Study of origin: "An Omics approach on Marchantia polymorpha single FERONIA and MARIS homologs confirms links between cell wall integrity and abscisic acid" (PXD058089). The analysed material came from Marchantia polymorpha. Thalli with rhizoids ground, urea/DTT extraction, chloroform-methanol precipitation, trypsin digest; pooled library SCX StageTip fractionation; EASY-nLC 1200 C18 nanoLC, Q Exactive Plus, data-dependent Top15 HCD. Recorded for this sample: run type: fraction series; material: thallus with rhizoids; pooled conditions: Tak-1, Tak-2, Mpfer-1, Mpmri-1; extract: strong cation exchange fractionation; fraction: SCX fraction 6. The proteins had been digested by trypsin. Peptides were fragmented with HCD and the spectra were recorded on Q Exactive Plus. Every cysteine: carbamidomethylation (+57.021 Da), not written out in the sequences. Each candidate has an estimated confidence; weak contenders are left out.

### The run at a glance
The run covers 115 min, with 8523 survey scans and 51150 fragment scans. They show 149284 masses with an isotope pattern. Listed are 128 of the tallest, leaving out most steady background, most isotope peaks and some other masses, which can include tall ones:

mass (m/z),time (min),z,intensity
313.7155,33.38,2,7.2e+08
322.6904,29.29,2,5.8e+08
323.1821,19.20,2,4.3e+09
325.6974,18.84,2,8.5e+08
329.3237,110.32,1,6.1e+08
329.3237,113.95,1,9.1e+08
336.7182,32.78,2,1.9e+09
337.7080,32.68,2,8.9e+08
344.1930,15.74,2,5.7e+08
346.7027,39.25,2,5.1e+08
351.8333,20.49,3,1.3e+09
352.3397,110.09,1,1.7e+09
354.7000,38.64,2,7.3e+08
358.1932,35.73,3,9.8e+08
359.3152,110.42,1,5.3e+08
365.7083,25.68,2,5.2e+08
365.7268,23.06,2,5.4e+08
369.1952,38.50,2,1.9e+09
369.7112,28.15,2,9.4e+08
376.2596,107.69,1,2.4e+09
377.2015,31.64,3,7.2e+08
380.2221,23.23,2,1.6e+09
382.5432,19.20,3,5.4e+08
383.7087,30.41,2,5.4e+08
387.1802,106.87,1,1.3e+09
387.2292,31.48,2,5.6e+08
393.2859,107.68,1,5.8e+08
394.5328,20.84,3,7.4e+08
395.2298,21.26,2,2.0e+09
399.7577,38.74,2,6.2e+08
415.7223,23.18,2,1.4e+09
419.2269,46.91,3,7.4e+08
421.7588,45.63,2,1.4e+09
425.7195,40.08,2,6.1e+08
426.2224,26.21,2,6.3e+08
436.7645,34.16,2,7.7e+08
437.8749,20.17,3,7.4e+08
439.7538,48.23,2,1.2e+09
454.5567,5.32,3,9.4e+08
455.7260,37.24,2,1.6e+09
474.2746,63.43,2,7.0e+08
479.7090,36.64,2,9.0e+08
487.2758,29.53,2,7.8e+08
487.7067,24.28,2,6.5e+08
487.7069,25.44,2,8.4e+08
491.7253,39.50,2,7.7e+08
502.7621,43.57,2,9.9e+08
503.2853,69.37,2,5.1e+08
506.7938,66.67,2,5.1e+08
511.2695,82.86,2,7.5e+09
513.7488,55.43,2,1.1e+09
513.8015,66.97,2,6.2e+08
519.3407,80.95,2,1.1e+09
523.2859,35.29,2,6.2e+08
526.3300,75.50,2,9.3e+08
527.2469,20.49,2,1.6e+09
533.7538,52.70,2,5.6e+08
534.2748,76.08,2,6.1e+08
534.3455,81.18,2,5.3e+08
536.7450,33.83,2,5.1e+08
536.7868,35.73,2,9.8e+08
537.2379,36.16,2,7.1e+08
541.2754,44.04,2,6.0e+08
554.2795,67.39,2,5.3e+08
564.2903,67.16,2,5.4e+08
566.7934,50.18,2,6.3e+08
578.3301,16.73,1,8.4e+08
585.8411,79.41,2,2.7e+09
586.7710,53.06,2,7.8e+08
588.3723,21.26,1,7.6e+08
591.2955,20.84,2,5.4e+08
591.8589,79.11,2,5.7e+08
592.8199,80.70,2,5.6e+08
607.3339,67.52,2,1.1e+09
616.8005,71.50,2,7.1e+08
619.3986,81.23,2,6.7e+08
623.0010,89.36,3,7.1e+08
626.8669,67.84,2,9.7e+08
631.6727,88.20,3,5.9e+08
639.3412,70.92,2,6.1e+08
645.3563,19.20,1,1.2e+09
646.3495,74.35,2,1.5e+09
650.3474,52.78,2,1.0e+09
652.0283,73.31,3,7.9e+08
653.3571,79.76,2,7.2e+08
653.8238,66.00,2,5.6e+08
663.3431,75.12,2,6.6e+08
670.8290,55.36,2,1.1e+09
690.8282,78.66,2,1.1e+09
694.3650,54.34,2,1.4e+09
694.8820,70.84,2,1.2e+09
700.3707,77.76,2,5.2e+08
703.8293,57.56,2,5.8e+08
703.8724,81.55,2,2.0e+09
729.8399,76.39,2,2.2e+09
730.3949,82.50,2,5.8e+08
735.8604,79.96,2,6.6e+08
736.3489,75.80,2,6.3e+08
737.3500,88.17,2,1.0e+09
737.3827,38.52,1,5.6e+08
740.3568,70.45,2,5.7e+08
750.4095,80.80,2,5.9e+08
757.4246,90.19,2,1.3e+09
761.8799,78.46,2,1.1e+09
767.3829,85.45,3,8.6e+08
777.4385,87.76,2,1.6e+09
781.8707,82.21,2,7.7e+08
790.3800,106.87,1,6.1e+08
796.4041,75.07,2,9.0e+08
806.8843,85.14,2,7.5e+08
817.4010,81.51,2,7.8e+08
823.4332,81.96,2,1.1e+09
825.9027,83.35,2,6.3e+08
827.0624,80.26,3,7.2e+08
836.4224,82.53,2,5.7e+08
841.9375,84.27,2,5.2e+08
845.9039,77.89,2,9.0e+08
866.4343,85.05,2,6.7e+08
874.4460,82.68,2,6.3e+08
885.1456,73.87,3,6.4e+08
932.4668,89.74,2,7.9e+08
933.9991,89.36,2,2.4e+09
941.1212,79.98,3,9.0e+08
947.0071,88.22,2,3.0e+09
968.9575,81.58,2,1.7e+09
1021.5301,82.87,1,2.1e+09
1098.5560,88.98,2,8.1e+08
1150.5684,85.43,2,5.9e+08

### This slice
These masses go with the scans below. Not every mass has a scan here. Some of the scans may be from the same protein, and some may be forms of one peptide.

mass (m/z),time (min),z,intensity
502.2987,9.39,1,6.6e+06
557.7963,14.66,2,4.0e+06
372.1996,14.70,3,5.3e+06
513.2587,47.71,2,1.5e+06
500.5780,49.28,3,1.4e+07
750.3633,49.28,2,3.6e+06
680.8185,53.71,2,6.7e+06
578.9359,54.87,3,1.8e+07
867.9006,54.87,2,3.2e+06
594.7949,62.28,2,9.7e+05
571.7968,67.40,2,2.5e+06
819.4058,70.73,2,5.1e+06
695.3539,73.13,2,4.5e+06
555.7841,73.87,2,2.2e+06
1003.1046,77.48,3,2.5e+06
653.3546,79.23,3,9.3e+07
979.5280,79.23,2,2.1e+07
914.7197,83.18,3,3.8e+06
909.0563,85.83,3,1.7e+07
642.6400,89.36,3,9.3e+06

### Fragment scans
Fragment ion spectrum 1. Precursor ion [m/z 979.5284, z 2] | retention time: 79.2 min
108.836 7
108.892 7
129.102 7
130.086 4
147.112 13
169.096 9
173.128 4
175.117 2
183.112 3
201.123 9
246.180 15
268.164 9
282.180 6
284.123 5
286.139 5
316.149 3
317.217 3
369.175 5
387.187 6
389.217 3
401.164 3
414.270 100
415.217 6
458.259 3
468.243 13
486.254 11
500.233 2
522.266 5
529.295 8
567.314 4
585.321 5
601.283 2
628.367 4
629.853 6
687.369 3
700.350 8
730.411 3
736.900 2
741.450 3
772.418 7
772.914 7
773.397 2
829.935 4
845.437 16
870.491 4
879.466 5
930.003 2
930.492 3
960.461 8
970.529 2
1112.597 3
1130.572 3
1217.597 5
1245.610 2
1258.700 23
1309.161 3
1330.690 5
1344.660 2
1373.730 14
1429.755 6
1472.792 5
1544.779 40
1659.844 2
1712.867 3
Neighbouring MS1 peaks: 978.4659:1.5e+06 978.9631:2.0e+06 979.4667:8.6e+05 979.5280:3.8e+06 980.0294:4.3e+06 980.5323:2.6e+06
Interpreted peaks:
147.112 y1
246.180 y2
317.217 y3
414.270 y4
529.295 y5
628.367 y6
741.450 y7
870.491 y8
1258.700 y11
629.853 y11(2+)
1373.730 y12
687.369 y12(2+)
1472.792 y13
736.900 y13(2+)
772.418 y14(2+)
829.935 y15(2+)
879.466 y16(2+)
201.123 b2
415.217 b4
486.254 b5
585.321 b6
700.350 b7
960.461 b9
1217.597 b11
1330.690 b12
1429.755 b13
1544.779 b14
1712.867 b16
129.102 y1-H2O
130.086 y1-NH3
183.112 b2-H2O
282.180 b3-H2O
468.243 b5-H2O
567.314 b6-H2O
173.128 a2
458.259 a5
169.096 internal PA
268.164 internal PAV
284.123 internal DPA
286.139 internal VDA
316.149 internal TVD
387.187 internal TVDA
389.217 internal PYK
401.164 internal DAVD
730.411 internal PYKEIV
772.914 y14(2+) isotope
Hits: {"VTVDAVDPYKEIVDPAVK": 0.99}

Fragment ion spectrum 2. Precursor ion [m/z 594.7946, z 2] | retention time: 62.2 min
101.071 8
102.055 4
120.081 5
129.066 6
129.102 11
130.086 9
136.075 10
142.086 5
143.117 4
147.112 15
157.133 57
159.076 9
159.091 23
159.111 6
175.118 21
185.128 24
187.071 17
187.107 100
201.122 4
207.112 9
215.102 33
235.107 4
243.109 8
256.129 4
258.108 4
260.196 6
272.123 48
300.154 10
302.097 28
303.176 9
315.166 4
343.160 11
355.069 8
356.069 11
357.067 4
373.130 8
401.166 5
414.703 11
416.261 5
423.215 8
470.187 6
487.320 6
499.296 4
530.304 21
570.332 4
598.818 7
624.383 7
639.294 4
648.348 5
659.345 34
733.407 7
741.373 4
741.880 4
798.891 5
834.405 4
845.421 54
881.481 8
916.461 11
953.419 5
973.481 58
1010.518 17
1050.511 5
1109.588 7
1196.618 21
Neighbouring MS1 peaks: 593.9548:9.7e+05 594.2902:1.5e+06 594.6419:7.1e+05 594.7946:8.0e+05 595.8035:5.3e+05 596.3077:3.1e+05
Interpreted peaks:
175.118 y1
303.176 y2
416.261 y3
530.304 y4
659.345 y5
845.421 y6
423.215 y6(2+)
916.461 y7
973.481 y8
215.102 b2
272.123 b3
343.160 b4
414.703 y6-NH3(2+)
187.107 a2
315.166 a4
129.066 internal GA
101.071 Imm-Q
102.055 Imm-E
159.091 Imm-W
Hits: {"DVGAWENIQR picked at isotope +1": 0.99}

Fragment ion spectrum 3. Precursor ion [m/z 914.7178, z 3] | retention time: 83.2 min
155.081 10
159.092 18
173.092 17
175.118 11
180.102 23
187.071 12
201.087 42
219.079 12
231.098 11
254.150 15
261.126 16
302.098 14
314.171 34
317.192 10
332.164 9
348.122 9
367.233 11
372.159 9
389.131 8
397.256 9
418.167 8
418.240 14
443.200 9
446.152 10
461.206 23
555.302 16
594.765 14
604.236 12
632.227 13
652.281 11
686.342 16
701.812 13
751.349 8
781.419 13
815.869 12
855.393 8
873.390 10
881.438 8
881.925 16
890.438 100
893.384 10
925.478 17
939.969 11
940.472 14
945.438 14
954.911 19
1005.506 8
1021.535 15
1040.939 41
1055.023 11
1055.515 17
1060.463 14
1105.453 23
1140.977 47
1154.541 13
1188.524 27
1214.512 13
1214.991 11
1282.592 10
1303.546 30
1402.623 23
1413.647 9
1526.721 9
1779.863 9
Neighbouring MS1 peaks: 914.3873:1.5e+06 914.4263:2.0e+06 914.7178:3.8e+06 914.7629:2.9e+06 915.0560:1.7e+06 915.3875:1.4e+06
Interpreted peaks:
175.118 y1
317.192 y3
418.240 y4
555.302 y5
686.342 y6
945.438 y8
1060.463 y9
1188.524 y11
594.765 y11(2+)
1303.546 y12
652.281 y12(2+)
1402.623 y13
701.812 y13(2+)
751.349 y14(2+)
815.869 y15(2+)
873.390 y16(2+)
954.911 y17(2+)
1040.939 y19(2+)
1105.453 y20(2+)
1140.977 y21(2+)
201.087 b2
314.171 b3
461.206 b4
443.200 b4-H2O
173.092 a2
187.071 internal EG
219.079 internal M(ox)A
261.126 internal LM(ox)
302.098 internal EGD
332.164 internal LM(ox)A
348.122 internal M(ox)AE
Hits: {"AELM(ox)AEGDYDEVVDGADCVMHTAAR picked at isotope +1": 0.99}

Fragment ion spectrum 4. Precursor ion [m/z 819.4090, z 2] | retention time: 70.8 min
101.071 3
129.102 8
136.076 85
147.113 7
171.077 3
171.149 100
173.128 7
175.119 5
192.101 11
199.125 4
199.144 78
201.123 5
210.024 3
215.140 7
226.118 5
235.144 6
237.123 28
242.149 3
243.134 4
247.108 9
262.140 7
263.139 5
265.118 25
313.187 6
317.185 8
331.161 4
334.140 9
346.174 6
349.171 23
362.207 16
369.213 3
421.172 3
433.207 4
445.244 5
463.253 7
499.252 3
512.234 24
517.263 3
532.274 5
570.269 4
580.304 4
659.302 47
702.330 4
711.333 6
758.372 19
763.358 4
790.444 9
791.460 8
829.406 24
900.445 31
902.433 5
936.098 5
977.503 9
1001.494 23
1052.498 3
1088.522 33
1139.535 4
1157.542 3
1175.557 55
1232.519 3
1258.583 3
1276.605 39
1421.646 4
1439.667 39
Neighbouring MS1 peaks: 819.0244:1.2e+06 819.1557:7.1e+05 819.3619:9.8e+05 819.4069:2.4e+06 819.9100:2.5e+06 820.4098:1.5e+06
Interpreted peaks:
147.113 y1
262.140 y2
349.171 y3
512.234 y4
659.302 y5
758.372 y6
829.406 y7
900.445 y8
1001.494 y9
1088.522 y10
1175.557 y11
1276.605 y12
1439.667 y13
199.144 b2
362.207 b3
463.253 b4
129.102 y1-H2O
331.161 y3-H2O
1157.542 y11-H2O
1258.583 y12-H2O
1421.646 y13-H2O
711.333 y13-H2O(2+)
445.244 b4-H2O
532.274 b5-H2O
171.149 a2
235.144 internal VY-CO
237.123 internal YT-CO
242.149 internal AAV
247.108 internal YT-H2O
263.139 internal VY
265.118 internal YT
136.076 Imm-Y
Hits: {"VVYTSSTAAVFYSDK": 0.99}

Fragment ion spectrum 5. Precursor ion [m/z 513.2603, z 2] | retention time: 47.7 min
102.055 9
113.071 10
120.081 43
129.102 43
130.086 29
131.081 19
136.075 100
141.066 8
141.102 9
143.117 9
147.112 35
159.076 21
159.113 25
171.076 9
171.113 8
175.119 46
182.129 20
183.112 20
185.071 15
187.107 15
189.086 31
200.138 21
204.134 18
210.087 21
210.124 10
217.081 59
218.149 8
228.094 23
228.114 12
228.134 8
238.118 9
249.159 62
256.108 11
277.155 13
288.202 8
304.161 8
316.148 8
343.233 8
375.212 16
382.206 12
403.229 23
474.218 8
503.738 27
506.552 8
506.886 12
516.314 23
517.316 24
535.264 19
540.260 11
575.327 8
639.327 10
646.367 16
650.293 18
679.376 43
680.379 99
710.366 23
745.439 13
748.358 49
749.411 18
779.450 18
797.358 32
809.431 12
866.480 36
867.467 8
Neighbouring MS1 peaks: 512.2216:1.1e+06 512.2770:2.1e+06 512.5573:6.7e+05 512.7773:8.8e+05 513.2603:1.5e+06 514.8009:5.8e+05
Interpreted peaks:
175.119 y1
540.260 y4
639.327 y5
710.366 y6
809.431 y7
217.081 b2
316.148 b3
375.212 y3-H2O
575.327 y5-CH4SO
646.367 y6-CH4SO
189.086 a2
102.055 Imm-E
120.081 Imm-F
Hits: {"SEVAVM(ox)AFR": 0.65}

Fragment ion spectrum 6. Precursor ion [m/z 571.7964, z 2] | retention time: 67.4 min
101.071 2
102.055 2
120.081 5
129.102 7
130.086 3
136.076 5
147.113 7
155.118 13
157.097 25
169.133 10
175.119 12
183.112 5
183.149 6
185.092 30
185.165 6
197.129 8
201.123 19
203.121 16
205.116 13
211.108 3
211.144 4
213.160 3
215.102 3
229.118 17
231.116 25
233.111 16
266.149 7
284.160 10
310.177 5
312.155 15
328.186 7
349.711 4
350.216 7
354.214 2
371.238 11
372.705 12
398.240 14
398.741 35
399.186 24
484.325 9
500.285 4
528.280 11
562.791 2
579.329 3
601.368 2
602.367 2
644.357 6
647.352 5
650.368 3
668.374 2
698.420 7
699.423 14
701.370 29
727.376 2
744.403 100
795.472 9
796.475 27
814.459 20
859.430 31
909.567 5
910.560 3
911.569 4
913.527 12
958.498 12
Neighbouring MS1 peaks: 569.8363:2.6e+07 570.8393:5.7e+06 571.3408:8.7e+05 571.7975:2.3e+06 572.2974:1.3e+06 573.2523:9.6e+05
Interpreted peaks:
175.119 y1
371.238 y3
500.285 y4
647.352 y5
744.403 y6
372.705 y6(2+)
859.430 y7
958.498 y8
528.280 y9(2+)
185.092 b2
284.160 b3
399.186 b4
354.214 y3-NH3
727.376 y6-NH3
266.149 b3-H2O
157.097 a2
562.791 p-H2O(2+)
169.133 internal PV-CO
197.129 internal PV
215.102 internal VD
312.155 internal PVD
102.055 Imm-E
120.081 Imm-F
Hits: {"SPVDPFEPVR": 0.99}

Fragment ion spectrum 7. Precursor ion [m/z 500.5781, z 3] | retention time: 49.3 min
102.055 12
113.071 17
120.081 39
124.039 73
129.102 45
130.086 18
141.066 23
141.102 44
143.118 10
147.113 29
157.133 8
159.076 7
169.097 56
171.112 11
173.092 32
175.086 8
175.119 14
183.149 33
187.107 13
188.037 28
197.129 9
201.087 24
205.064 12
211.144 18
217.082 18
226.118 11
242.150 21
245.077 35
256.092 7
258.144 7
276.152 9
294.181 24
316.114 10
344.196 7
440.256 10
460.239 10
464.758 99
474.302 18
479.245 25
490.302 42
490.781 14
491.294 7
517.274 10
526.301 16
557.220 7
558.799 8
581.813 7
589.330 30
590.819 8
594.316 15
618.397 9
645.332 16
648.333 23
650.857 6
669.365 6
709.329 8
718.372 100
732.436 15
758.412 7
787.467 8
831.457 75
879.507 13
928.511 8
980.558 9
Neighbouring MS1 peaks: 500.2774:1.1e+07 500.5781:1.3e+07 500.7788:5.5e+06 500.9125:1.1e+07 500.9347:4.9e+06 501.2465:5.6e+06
Interpreted peaks:
147.113 y1
294.181 y2
197.129 y3(2+)
490.302 y4
618.397 y5
732.436 y6
879.507 y7
440.256 y7(2+)
980.558 y8
490.781 y8(2+)
526.301 y9(2+)
590.819 y10(2+)
648.333 y11(2+)
205.064 b2
129.102 y1-H2O
130.086 y1-NH3
581.813 y10-H2O(2+)
141.066 b2-CH4SO
256.092 b3-CH4SO
557.220 b6-CH4SO
479.245 p-CH4SO(3+)
316.114 internal DEA
344.196 internal PVF
102.055 Imm-E
120.081 Imm-F
Hits: {"GM(ox)DEATFNKPVFK": 0.99}
Probable second peptide in the scan: APIEDSIVR, 2+, precursor 500.28. Ions: b2 169.097, y1 175.119, y4 474.302, y5 589.330, y6 718.372, y7 831.457, y8 928.511

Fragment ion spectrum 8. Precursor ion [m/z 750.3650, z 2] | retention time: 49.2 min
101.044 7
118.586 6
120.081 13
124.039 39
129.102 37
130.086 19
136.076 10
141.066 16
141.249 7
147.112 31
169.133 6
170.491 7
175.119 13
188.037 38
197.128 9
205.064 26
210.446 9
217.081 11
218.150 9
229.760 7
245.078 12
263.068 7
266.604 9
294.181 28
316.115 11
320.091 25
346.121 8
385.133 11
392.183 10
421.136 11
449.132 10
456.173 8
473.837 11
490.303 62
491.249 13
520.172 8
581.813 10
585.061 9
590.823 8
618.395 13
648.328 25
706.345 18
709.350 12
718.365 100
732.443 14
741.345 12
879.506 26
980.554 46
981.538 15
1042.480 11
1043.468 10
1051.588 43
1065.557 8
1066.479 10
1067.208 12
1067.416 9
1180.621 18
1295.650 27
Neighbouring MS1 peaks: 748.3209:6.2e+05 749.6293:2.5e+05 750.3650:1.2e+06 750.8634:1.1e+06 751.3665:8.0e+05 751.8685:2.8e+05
The same neutral mass as scan 7, at another charge and at about the same time. The peaks in common include that scan's y2, y4, y5, y6, y7, y8, y10(2+) and y11(2+).
Interpreted peaks:
147.112 y1
294.181 y2
490.303 y4
618.395 y5
732.443 y6
879.506 y7
980.554 y8
1051.588 y9
1180.621 y10
590.823 y10(2+)
1295.650 y11
648.328 y11(2+)
205.064 b2
320.091 b3
449.132 b4
520.172 b5
129.102 y1-H2O
130.086 y1-NH3
581.813 y10-H2O(2+)
141.066 b2-CH4SO
385.133 b4-CH4SO
456.173 b5-CH4SO
421.136 a4
718.365 p-CH4SO(2+)
741.345 p-H2O(2+)
169.133 internal PV-CO
197.128 internal PV
217.081 internal DE-CO
245.078 internal DE
263.068 internal M(ox)D
316.115 internal DEA
120.081 Imm-F
Hits: {"GM(ox)DEATFNKPVFK": 0.99}

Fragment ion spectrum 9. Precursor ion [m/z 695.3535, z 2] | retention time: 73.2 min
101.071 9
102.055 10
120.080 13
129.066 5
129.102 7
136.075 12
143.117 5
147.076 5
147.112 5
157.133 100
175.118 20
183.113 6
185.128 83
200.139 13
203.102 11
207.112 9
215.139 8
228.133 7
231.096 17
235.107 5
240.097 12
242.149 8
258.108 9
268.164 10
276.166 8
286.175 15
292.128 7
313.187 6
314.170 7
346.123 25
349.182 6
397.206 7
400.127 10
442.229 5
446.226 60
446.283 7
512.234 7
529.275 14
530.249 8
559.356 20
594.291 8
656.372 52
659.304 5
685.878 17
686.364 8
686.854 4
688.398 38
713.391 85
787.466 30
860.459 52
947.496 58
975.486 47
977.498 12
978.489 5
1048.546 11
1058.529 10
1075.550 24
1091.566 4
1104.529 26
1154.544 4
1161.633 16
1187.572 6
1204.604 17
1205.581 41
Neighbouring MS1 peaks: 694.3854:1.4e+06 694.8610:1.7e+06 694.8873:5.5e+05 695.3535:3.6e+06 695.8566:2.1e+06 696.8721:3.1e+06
Interpreted peaks:
175.118 y1
349.182 y3
656.372 y6
713.391 y7
860.459 y8
975.486 y9
1104.529 y10
1205.581 y11
185.128 b2
286.175 b3
530.249 b5
1187.572 y11-H2O
594.291 y11-H2O(2+)
268.164 b3-H2O
397.206 b4-H2O
512.234 b5-H2O
659.304 b6-H2O
157.133 a2
203.102 internal TE-CO
215.139 internal LT
231.096 internal TE
346.123 internal TED
102.055 Imm-E
120.080 Imm-F
Hits: {"ALTEDFGPLPSSR": 0.99}

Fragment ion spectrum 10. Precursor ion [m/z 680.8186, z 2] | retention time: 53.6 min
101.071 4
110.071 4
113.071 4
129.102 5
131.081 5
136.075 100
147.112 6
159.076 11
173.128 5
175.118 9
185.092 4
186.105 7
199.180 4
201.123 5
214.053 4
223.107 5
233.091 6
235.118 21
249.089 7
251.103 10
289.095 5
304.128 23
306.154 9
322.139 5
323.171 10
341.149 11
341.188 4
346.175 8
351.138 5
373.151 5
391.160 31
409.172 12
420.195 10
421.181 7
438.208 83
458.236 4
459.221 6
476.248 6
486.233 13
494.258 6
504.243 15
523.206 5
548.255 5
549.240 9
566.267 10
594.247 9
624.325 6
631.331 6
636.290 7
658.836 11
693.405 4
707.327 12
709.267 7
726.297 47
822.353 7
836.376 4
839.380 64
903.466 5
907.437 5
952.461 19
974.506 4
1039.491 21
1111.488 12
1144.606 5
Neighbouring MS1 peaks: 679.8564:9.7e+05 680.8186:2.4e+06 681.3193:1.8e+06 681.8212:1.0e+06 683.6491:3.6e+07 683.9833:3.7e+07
Interpreted peaks:
438.208 y4
566.267 y5
726.297 y6
839.380 y7
420.195 y7(2+)
952.461 y8
1039.491 y9
159.076 b2
322.139 b3
409.172 b4
421.181 y4-NH3
549.240 y5-NH3
709.267 y6-NH3
822.353 y7-NH3
304.128 b3-H2O
391.160 b4-H2O
504.243 b5-H2O
131.081 a2
173.128 internal SI-CO
201.123 internal SI
223.107 internal YS-CO
233.091 internal YS-H2O
235.118 internal PH
251.103 internal YS
289.095 internal CQ
306.154 internal PHA
523.206 internal CQPH
101.071 Imm-Q
110.071 Imm-H
136.075 Imm-Y
Hits: {"GTYSIICQPHAN": 0.99}

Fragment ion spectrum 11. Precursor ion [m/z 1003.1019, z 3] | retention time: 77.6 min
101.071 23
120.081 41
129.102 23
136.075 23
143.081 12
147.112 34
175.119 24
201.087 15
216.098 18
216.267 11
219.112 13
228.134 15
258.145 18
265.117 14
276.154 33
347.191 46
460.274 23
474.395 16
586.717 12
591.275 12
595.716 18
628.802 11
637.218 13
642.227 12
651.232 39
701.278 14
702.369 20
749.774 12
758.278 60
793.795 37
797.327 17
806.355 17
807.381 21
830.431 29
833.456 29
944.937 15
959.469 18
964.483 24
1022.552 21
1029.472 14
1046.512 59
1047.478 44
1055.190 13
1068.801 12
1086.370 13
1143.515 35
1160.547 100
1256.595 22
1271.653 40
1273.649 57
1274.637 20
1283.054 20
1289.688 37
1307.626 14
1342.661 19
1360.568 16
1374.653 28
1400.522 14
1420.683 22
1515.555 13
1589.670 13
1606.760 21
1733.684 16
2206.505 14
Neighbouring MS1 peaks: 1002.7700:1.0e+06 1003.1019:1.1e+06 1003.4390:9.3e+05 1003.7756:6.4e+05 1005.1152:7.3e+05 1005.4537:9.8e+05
Interpreted peaks:
147.112 y1
276.154 y2
347.191 y3
460.274 y4
702.369 y6
830.431 y7
959.469 y8
1046.512 y9
1160.547 y10
1273.649 y11
1420.683 y12
1606.760 y14
143.081 b2
1086.370 b9
651.232 b11(2+)
1400.522 b12
1515.555 b13
758.278 b13(2+)
793.795 b14(2+)
129.102 y1-H2O
258.145 y2-H2O
1029.472 y9-NH3
1143.515 y10-NH3
1256.595 y11-NH3
628.802 y11-NH3(2+)
642.227 b11-H2O(2+)
749.774 b13-NH3(2+)
201.087 internal AE
216.098 internal SQ
219.112 internal AF
228.134 internal QV
101.071 Imm-Q
120.081 Imm-F
Hits: {"AAEQCHNDCSQVDAFLNSEQNQLAEK picked at isotope +1": 0.99}

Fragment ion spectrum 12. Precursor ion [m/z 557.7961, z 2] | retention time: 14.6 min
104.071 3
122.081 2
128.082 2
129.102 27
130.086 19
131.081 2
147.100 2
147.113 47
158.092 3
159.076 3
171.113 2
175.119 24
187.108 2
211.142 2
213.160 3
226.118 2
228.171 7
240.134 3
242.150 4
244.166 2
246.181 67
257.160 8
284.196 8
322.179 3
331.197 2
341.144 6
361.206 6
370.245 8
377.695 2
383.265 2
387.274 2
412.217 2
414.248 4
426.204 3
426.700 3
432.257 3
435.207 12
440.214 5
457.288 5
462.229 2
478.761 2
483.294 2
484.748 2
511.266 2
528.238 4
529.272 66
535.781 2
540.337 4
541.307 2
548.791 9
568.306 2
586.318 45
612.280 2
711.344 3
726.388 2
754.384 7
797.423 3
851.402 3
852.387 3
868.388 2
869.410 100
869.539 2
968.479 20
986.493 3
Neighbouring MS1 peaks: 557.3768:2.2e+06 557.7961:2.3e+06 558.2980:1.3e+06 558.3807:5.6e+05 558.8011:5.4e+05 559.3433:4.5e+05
Interpreted peaks:
147.113 y1
246.181 y2
361.206 y3
586.318 y5
478.761 y8(2+)
159.076 b2
414.248 b4
529.272 b5
754.384 b7
377.695 b7(2+)
869.410 b8
435.207 b8(2+)
968.479 b9
484.748 b9(2+)
129.102 y1-H2O
130.086 y1-NH3
228.171 y2-H2O
568.306 y5-H2O
240.134 b3-H2O
511.266 b5-H2O
851.402 b8-H2O
852.387 b8-NH3
426.204 b8-H2O(2+)
131.081 a2
726.388 a7
548.791 p-H2O(2+)
226.118 internal PQ
341.144 internal DPQ
440.214 internal PQDV
Hits: {"GTVRDPQDVK": 0.99}

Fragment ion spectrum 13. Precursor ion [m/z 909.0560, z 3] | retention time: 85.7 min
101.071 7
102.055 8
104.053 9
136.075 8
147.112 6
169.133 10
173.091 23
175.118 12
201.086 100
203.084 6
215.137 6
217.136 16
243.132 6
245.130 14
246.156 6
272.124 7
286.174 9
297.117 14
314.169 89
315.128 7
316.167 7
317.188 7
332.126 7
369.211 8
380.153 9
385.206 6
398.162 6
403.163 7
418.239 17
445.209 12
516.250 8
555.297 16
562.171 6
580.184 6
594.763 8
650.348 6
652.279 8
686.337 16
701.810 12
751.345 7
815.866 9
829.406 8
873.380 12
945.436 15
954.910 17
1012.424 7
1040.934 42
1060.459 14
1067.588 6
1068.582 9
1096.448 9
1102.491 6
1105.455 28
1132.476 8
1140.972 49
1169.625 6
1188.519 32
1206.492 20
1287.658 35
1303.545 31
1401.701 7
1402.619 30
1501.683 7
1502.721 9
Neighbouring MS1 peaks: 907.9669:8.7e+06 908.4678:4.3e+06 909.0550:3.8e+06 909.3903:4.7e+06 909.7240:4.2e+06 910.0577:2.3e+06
Interpreted peaks:
175.118 y1
246.156 y2
317.188 y3
418.239 y4
555.297 y5
686.337 y6
945.436 y8
1060.459 y9
1188.519 y11
594.763 y11(2+)
1303.545 y12
652.279 y12(2+)
1402.619 y13
701.810 y13(2+)
1501.683 y14
751.345 y14(2+)
815.866 y15(2+)
873.380 y16(2+)
954.910 y17(2+)
1012.424 y18(2+)
1040.934 y19(2+)
1105.455 y20(2+)
1140.972 y21(2+)
1206.492 y22(2+)
201.086 b2
314.169 b3
445.209 b4
516.250 b5
1096.448 y20-H2O(2+)
173.091 a2
286.174 a3
203.084 internal MA
215.137 internal EL-CO
217.136 internal LM-CO
243.132 internal EL
245.130 internal LM
272.124 internal VDG
316.167 internal LMA
332.126 internal MAE
102.055 Imm-E
104.053 Imm-M
136.075 Imm-Y
Hits: {"AELMAEGDYDEVVDGADCVMHTAAR": 0.99}

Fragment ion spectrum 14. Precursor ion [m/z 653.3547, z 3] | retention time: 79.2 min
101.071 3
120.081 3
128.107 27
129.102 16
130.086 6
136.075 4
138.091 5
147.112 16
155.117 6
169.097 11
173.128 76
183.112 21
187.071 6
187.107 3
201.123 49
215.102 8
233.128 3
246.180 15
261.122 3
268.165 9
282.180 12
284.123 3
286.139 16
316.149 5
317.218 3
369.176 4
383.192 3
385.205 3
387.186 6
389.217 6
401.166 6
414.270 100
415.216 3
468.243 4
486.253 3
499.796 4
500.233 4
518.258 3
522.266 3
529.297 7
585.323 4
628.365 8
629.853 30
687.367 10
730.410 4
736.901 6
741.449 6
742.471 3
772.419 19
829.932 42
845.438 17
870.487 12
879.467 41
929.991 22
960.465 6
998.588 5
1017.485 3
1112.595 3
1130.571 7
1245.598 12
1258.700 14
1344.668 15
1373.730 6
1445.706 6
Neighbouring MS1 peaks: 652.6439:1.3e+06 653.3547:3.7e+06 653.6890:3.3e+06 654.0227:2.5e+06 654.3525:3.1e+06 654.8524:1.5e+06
The same neutral mass as scan 1, at another charge and at about the same time. Recurring here: scan 1's y11, y11(2+), y12, y12(2+), y13(2+), y14(2+), y15(2+) and y16(2+).
Interpreted peaks:
147.112 y1
246.180 y2
317.218 y3
414.270 y4
529.297 y5
628.365 y6
741.449 y7
870.487 y8
998.588 y9
499.796 y9(2+)
1258.700 y11
629.853 y11(2+)
1373.730 y12
687.367 y12(2+)
736.901 y13(2+)
772.419 y14(2+)
829.932 y15(2+)
879.467 y16(2+)
929.991 y17(2+)
201.123 b2
415.216 b4
486.253 b5
585.323 b6
960.465 b9
129.102 y1-H2O
130.086 y1-NH3
183.112 b2-H2O
282.180 b3-H2O
468.243 b5-H2O
173.128 a2
169.097 internal PA
187.071 internal DA
187.107 internal VD-CO
215.102 internal VD
233.128 internal PY-CO
261.122 internal PY
268.165 internal PAV
284.123 internal DPA
286.139 internal VDA
316.149 internal TVD
383.192 internal AVDP
385.205 internal VDAV
387.186 internal TVDA
389.217 internal PYK
401.166 internal DAVD
518.258 internal PYKE
730.410 internal PYKEIV
136.075 Imm-Y
Hits: {"VTVDAVDPYKEIVDPAVK": 0.99}

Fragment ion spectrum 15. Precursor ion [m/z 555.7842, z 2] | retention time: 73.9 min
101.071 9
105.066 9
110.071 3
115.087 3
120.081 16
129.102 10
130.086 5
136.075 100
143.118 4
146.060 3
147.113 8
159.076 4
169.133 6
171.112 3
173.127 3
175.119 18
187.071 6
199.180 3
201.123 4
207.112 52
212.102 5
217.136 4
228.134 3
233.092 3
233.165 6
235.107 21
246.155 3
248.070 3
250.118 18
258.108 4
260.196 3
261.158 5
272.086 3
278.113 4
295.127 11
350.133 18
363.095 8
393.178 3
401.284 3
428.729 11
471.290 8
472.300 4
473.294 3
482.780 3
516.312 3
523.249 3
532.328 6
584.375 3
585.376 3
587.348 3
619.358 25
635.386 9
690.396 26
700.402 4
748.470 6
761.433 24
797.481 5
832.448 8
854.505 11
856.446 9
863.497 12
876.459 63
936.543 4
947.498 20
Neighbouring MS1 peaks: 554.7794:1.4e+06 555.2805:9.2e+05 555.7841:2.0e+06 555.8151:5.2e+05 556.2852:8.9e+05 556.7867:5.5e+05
Interpreted peaks:
175.119 y1
401.284 y3
532.328 y4
619.358 y5
690.396 y6
761.433 y7
876.459 y8
947.498 y9
235.107 b2
350.133 b3
207.112 a2
159.076 internal AS
187.071 internal AD
258.108 internal ADA
136.075 Imm-Y
Hits: {"YADAASMLLR": 0.99}

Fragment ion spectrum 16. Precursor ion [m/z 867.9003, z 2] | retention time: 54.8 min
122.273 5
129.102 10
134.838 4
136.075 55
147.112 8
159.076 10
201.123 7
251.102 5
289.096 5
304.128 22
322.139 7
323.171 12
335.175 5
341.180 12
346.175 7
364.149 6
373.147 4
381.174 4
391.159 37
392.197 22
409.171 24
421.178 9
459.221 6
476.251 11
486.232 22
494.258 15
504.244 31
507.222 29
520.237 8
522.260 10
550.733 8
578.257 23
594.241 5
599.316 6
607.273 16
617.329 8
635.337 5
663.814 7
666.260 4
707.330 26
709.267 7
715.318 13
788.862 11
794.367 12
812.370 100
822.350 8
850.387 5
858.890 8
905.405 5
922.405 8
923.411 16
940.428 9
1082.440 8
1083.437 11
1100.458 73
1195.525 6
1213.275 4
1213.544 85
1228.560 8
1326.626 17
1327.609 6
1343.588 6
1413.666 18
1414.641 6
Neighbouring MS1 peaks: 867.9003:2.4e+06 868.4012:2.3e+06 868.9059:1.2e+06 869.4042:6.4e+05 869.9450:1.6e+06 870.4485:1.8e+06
Against scan 10, the neutral mass is about 374.16 Da heavier. The peaks in common include that scan's b2, b3 and b4. Moved by the same mass, divided by the ion's charge: that scan's y4 to 812.370 (y8 here), y5 to 940.428 (y9 here), y6 to 1100.458 (y10 here), y7 to 1213.544 (y11 here), y7(2+) to 607.273 (y11(2+) here).
Interpreted peaks:
147.112 y1
335.175 y3
392.197 y4
507.222 y5
578.257 y6
715.318 y7
812.370 y8
940.428 y9
1100.458 y10
550.733 y10(2+)
1213.544 y11
607.273 y11(2+)
1326.626 y12
663.814 y12(2+)
1413.666 y13
707.330 y13(2+)
788.862 y14(2+)
159.076 b2
322.139 b3
409.171 b4
522.260 b5
635.337 b6
1228.560 b11
1343.588 b12
129.102 y1-H2O
1083.437 y10-NH3
304.128 b3-H2O
391.159 b4-H2O
504.244 b5-H2O
617.329 b6-H2O
905.405 b8-H2O
381.174 a4
494.258 a5
858.890 p-H2O(2+)
201.123 internal SI
251.102 internal YS
289.096 internal CQ
421.178 internal PHAN(deam)
136.075 Imm-Y
Hits: {"GTYSIICQPHAN(deam)GGMK": 0.99}

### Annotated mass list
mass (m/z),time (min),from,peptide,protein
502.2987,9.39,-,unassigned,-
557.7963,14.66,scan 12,GTVRDPQDVK,NAD-dependent epimerase/dehydratase domain-containing protein (A0A2R6X9R6)
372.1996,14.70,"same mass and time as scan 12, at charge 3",GTVRDPQDVK,NAD-dependent epimerase/dehydratase domain-containing protein (A0A2R6X9R6)
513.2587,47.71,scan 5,SEVAVM(ox)AFR (uncertain),"Anaphase-promoting complex subunit 7 (A0AAF6BJT1), if the peptide is right"
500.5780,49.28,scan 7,GM(ox)DEATFNKPVFK,NAD-dependent epimerase/dehydratase domain-containing protein (A0A2R6X9R6)
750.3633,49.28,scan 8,GM(ox)DEATFNKPVFK,NAD-dependent epimerase/dehydratase domain-containing protein (A0A2R6X9R6)
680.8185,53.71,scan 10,GTYSIICQPHAN,Plastocyanin (A0A176VHA0)
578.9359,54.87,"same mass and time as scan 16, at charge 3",GTYSIICQPHAN(deam)GGMK,Plastocyanin (A0A176VHA0)
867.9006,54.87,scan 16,GTYSIICQPHAN(deam)GGMK,Plastocyanin (A0A176VHA0)
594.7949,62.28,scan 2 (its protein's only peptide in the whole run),DVGAWENIQR picked at isotope +1,COQ6 (rests on one peptide)
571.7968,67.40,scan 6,SPVDPFEPVR,Anaphase-promoting complex subunit 7 (A0AAF6BJT1)
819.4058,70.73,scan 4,VVYTSSTAAVFYSDK,NAD-dependent epimerase/dehydratase domain-containing protein (A0A2R6X9R6)
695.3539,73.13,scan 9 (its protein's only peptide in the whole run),ALTEDFGPLPSSR,COQ6 (rests on one peptide)
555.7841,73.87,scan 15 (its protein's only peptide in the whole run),YADAASMLLR,Gamma-soluble NSF attachment protein (A0A176W0X5) (rests on one peptide)
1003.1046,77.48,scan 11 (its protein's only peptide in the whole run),AAEQCHNDCSQVDAFLNSEQNQLAEK picked at isotope +1,Gamma-soluble NSF attachment protein (A0A176W0X5) (rests on one peptide)
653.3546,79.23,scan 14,VTVDAVDPYKEIVDPAVK,NAD-dependent epimerase/dehydratase domain-containing protein (A0A2R6X9R6)
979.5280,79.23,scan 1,VTVDAVDPYKEIVDPAVK,NAD-dependent epimerase/dehydratase domain-containing protein (A0A2R6X9R6)
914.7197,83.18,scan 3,AELM(ox)AEGDYDEVVDGADCVMHTAAR picked at isotope +1,NAD-dependent epimerase/dehydratase domain-containing protein (A0A2R6X9R6)
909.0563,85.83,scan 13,AELMAEGDYDEVVDGADCVMHTAAR,NAD-dependent epimerase/dehydratase domain-containing protein (A0A2R6X9R6)
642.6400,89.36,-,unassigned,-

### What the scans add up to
- Scans 1, 3, 4, 7, 8, 12, 13 and 14: 5 peptides of NAD-dependent epimerase/dehydratase domain-containing protein (MARPO_0028s0133, A0A2R6X9R6). These scans cover residues 32-41, 61-103, 121-135 and 287-299 of its 332 residues.
- Scans 2 and 9: 2 peptides of Ubiquinone biosynthesis monooxygenase COQ6, mitochondrial (COQ6, A0A176VVT1). These scans cover residues 852-861 and 1103-1115 of its 1279 residues.
- Scans 10 and 16: 2 peptides of Plastocyanin (AXG93_1520s1210, A0A176VHA0). These scans cover residues 239-254 of its 260 residues.
- Scans 11 and 15: 2 peptides of Gamma-soluble NSF attachment protein (AXG93_3310s1130, A0A176W0X5). These scans cover residues 196-205 and 238-263 of its 322 residues.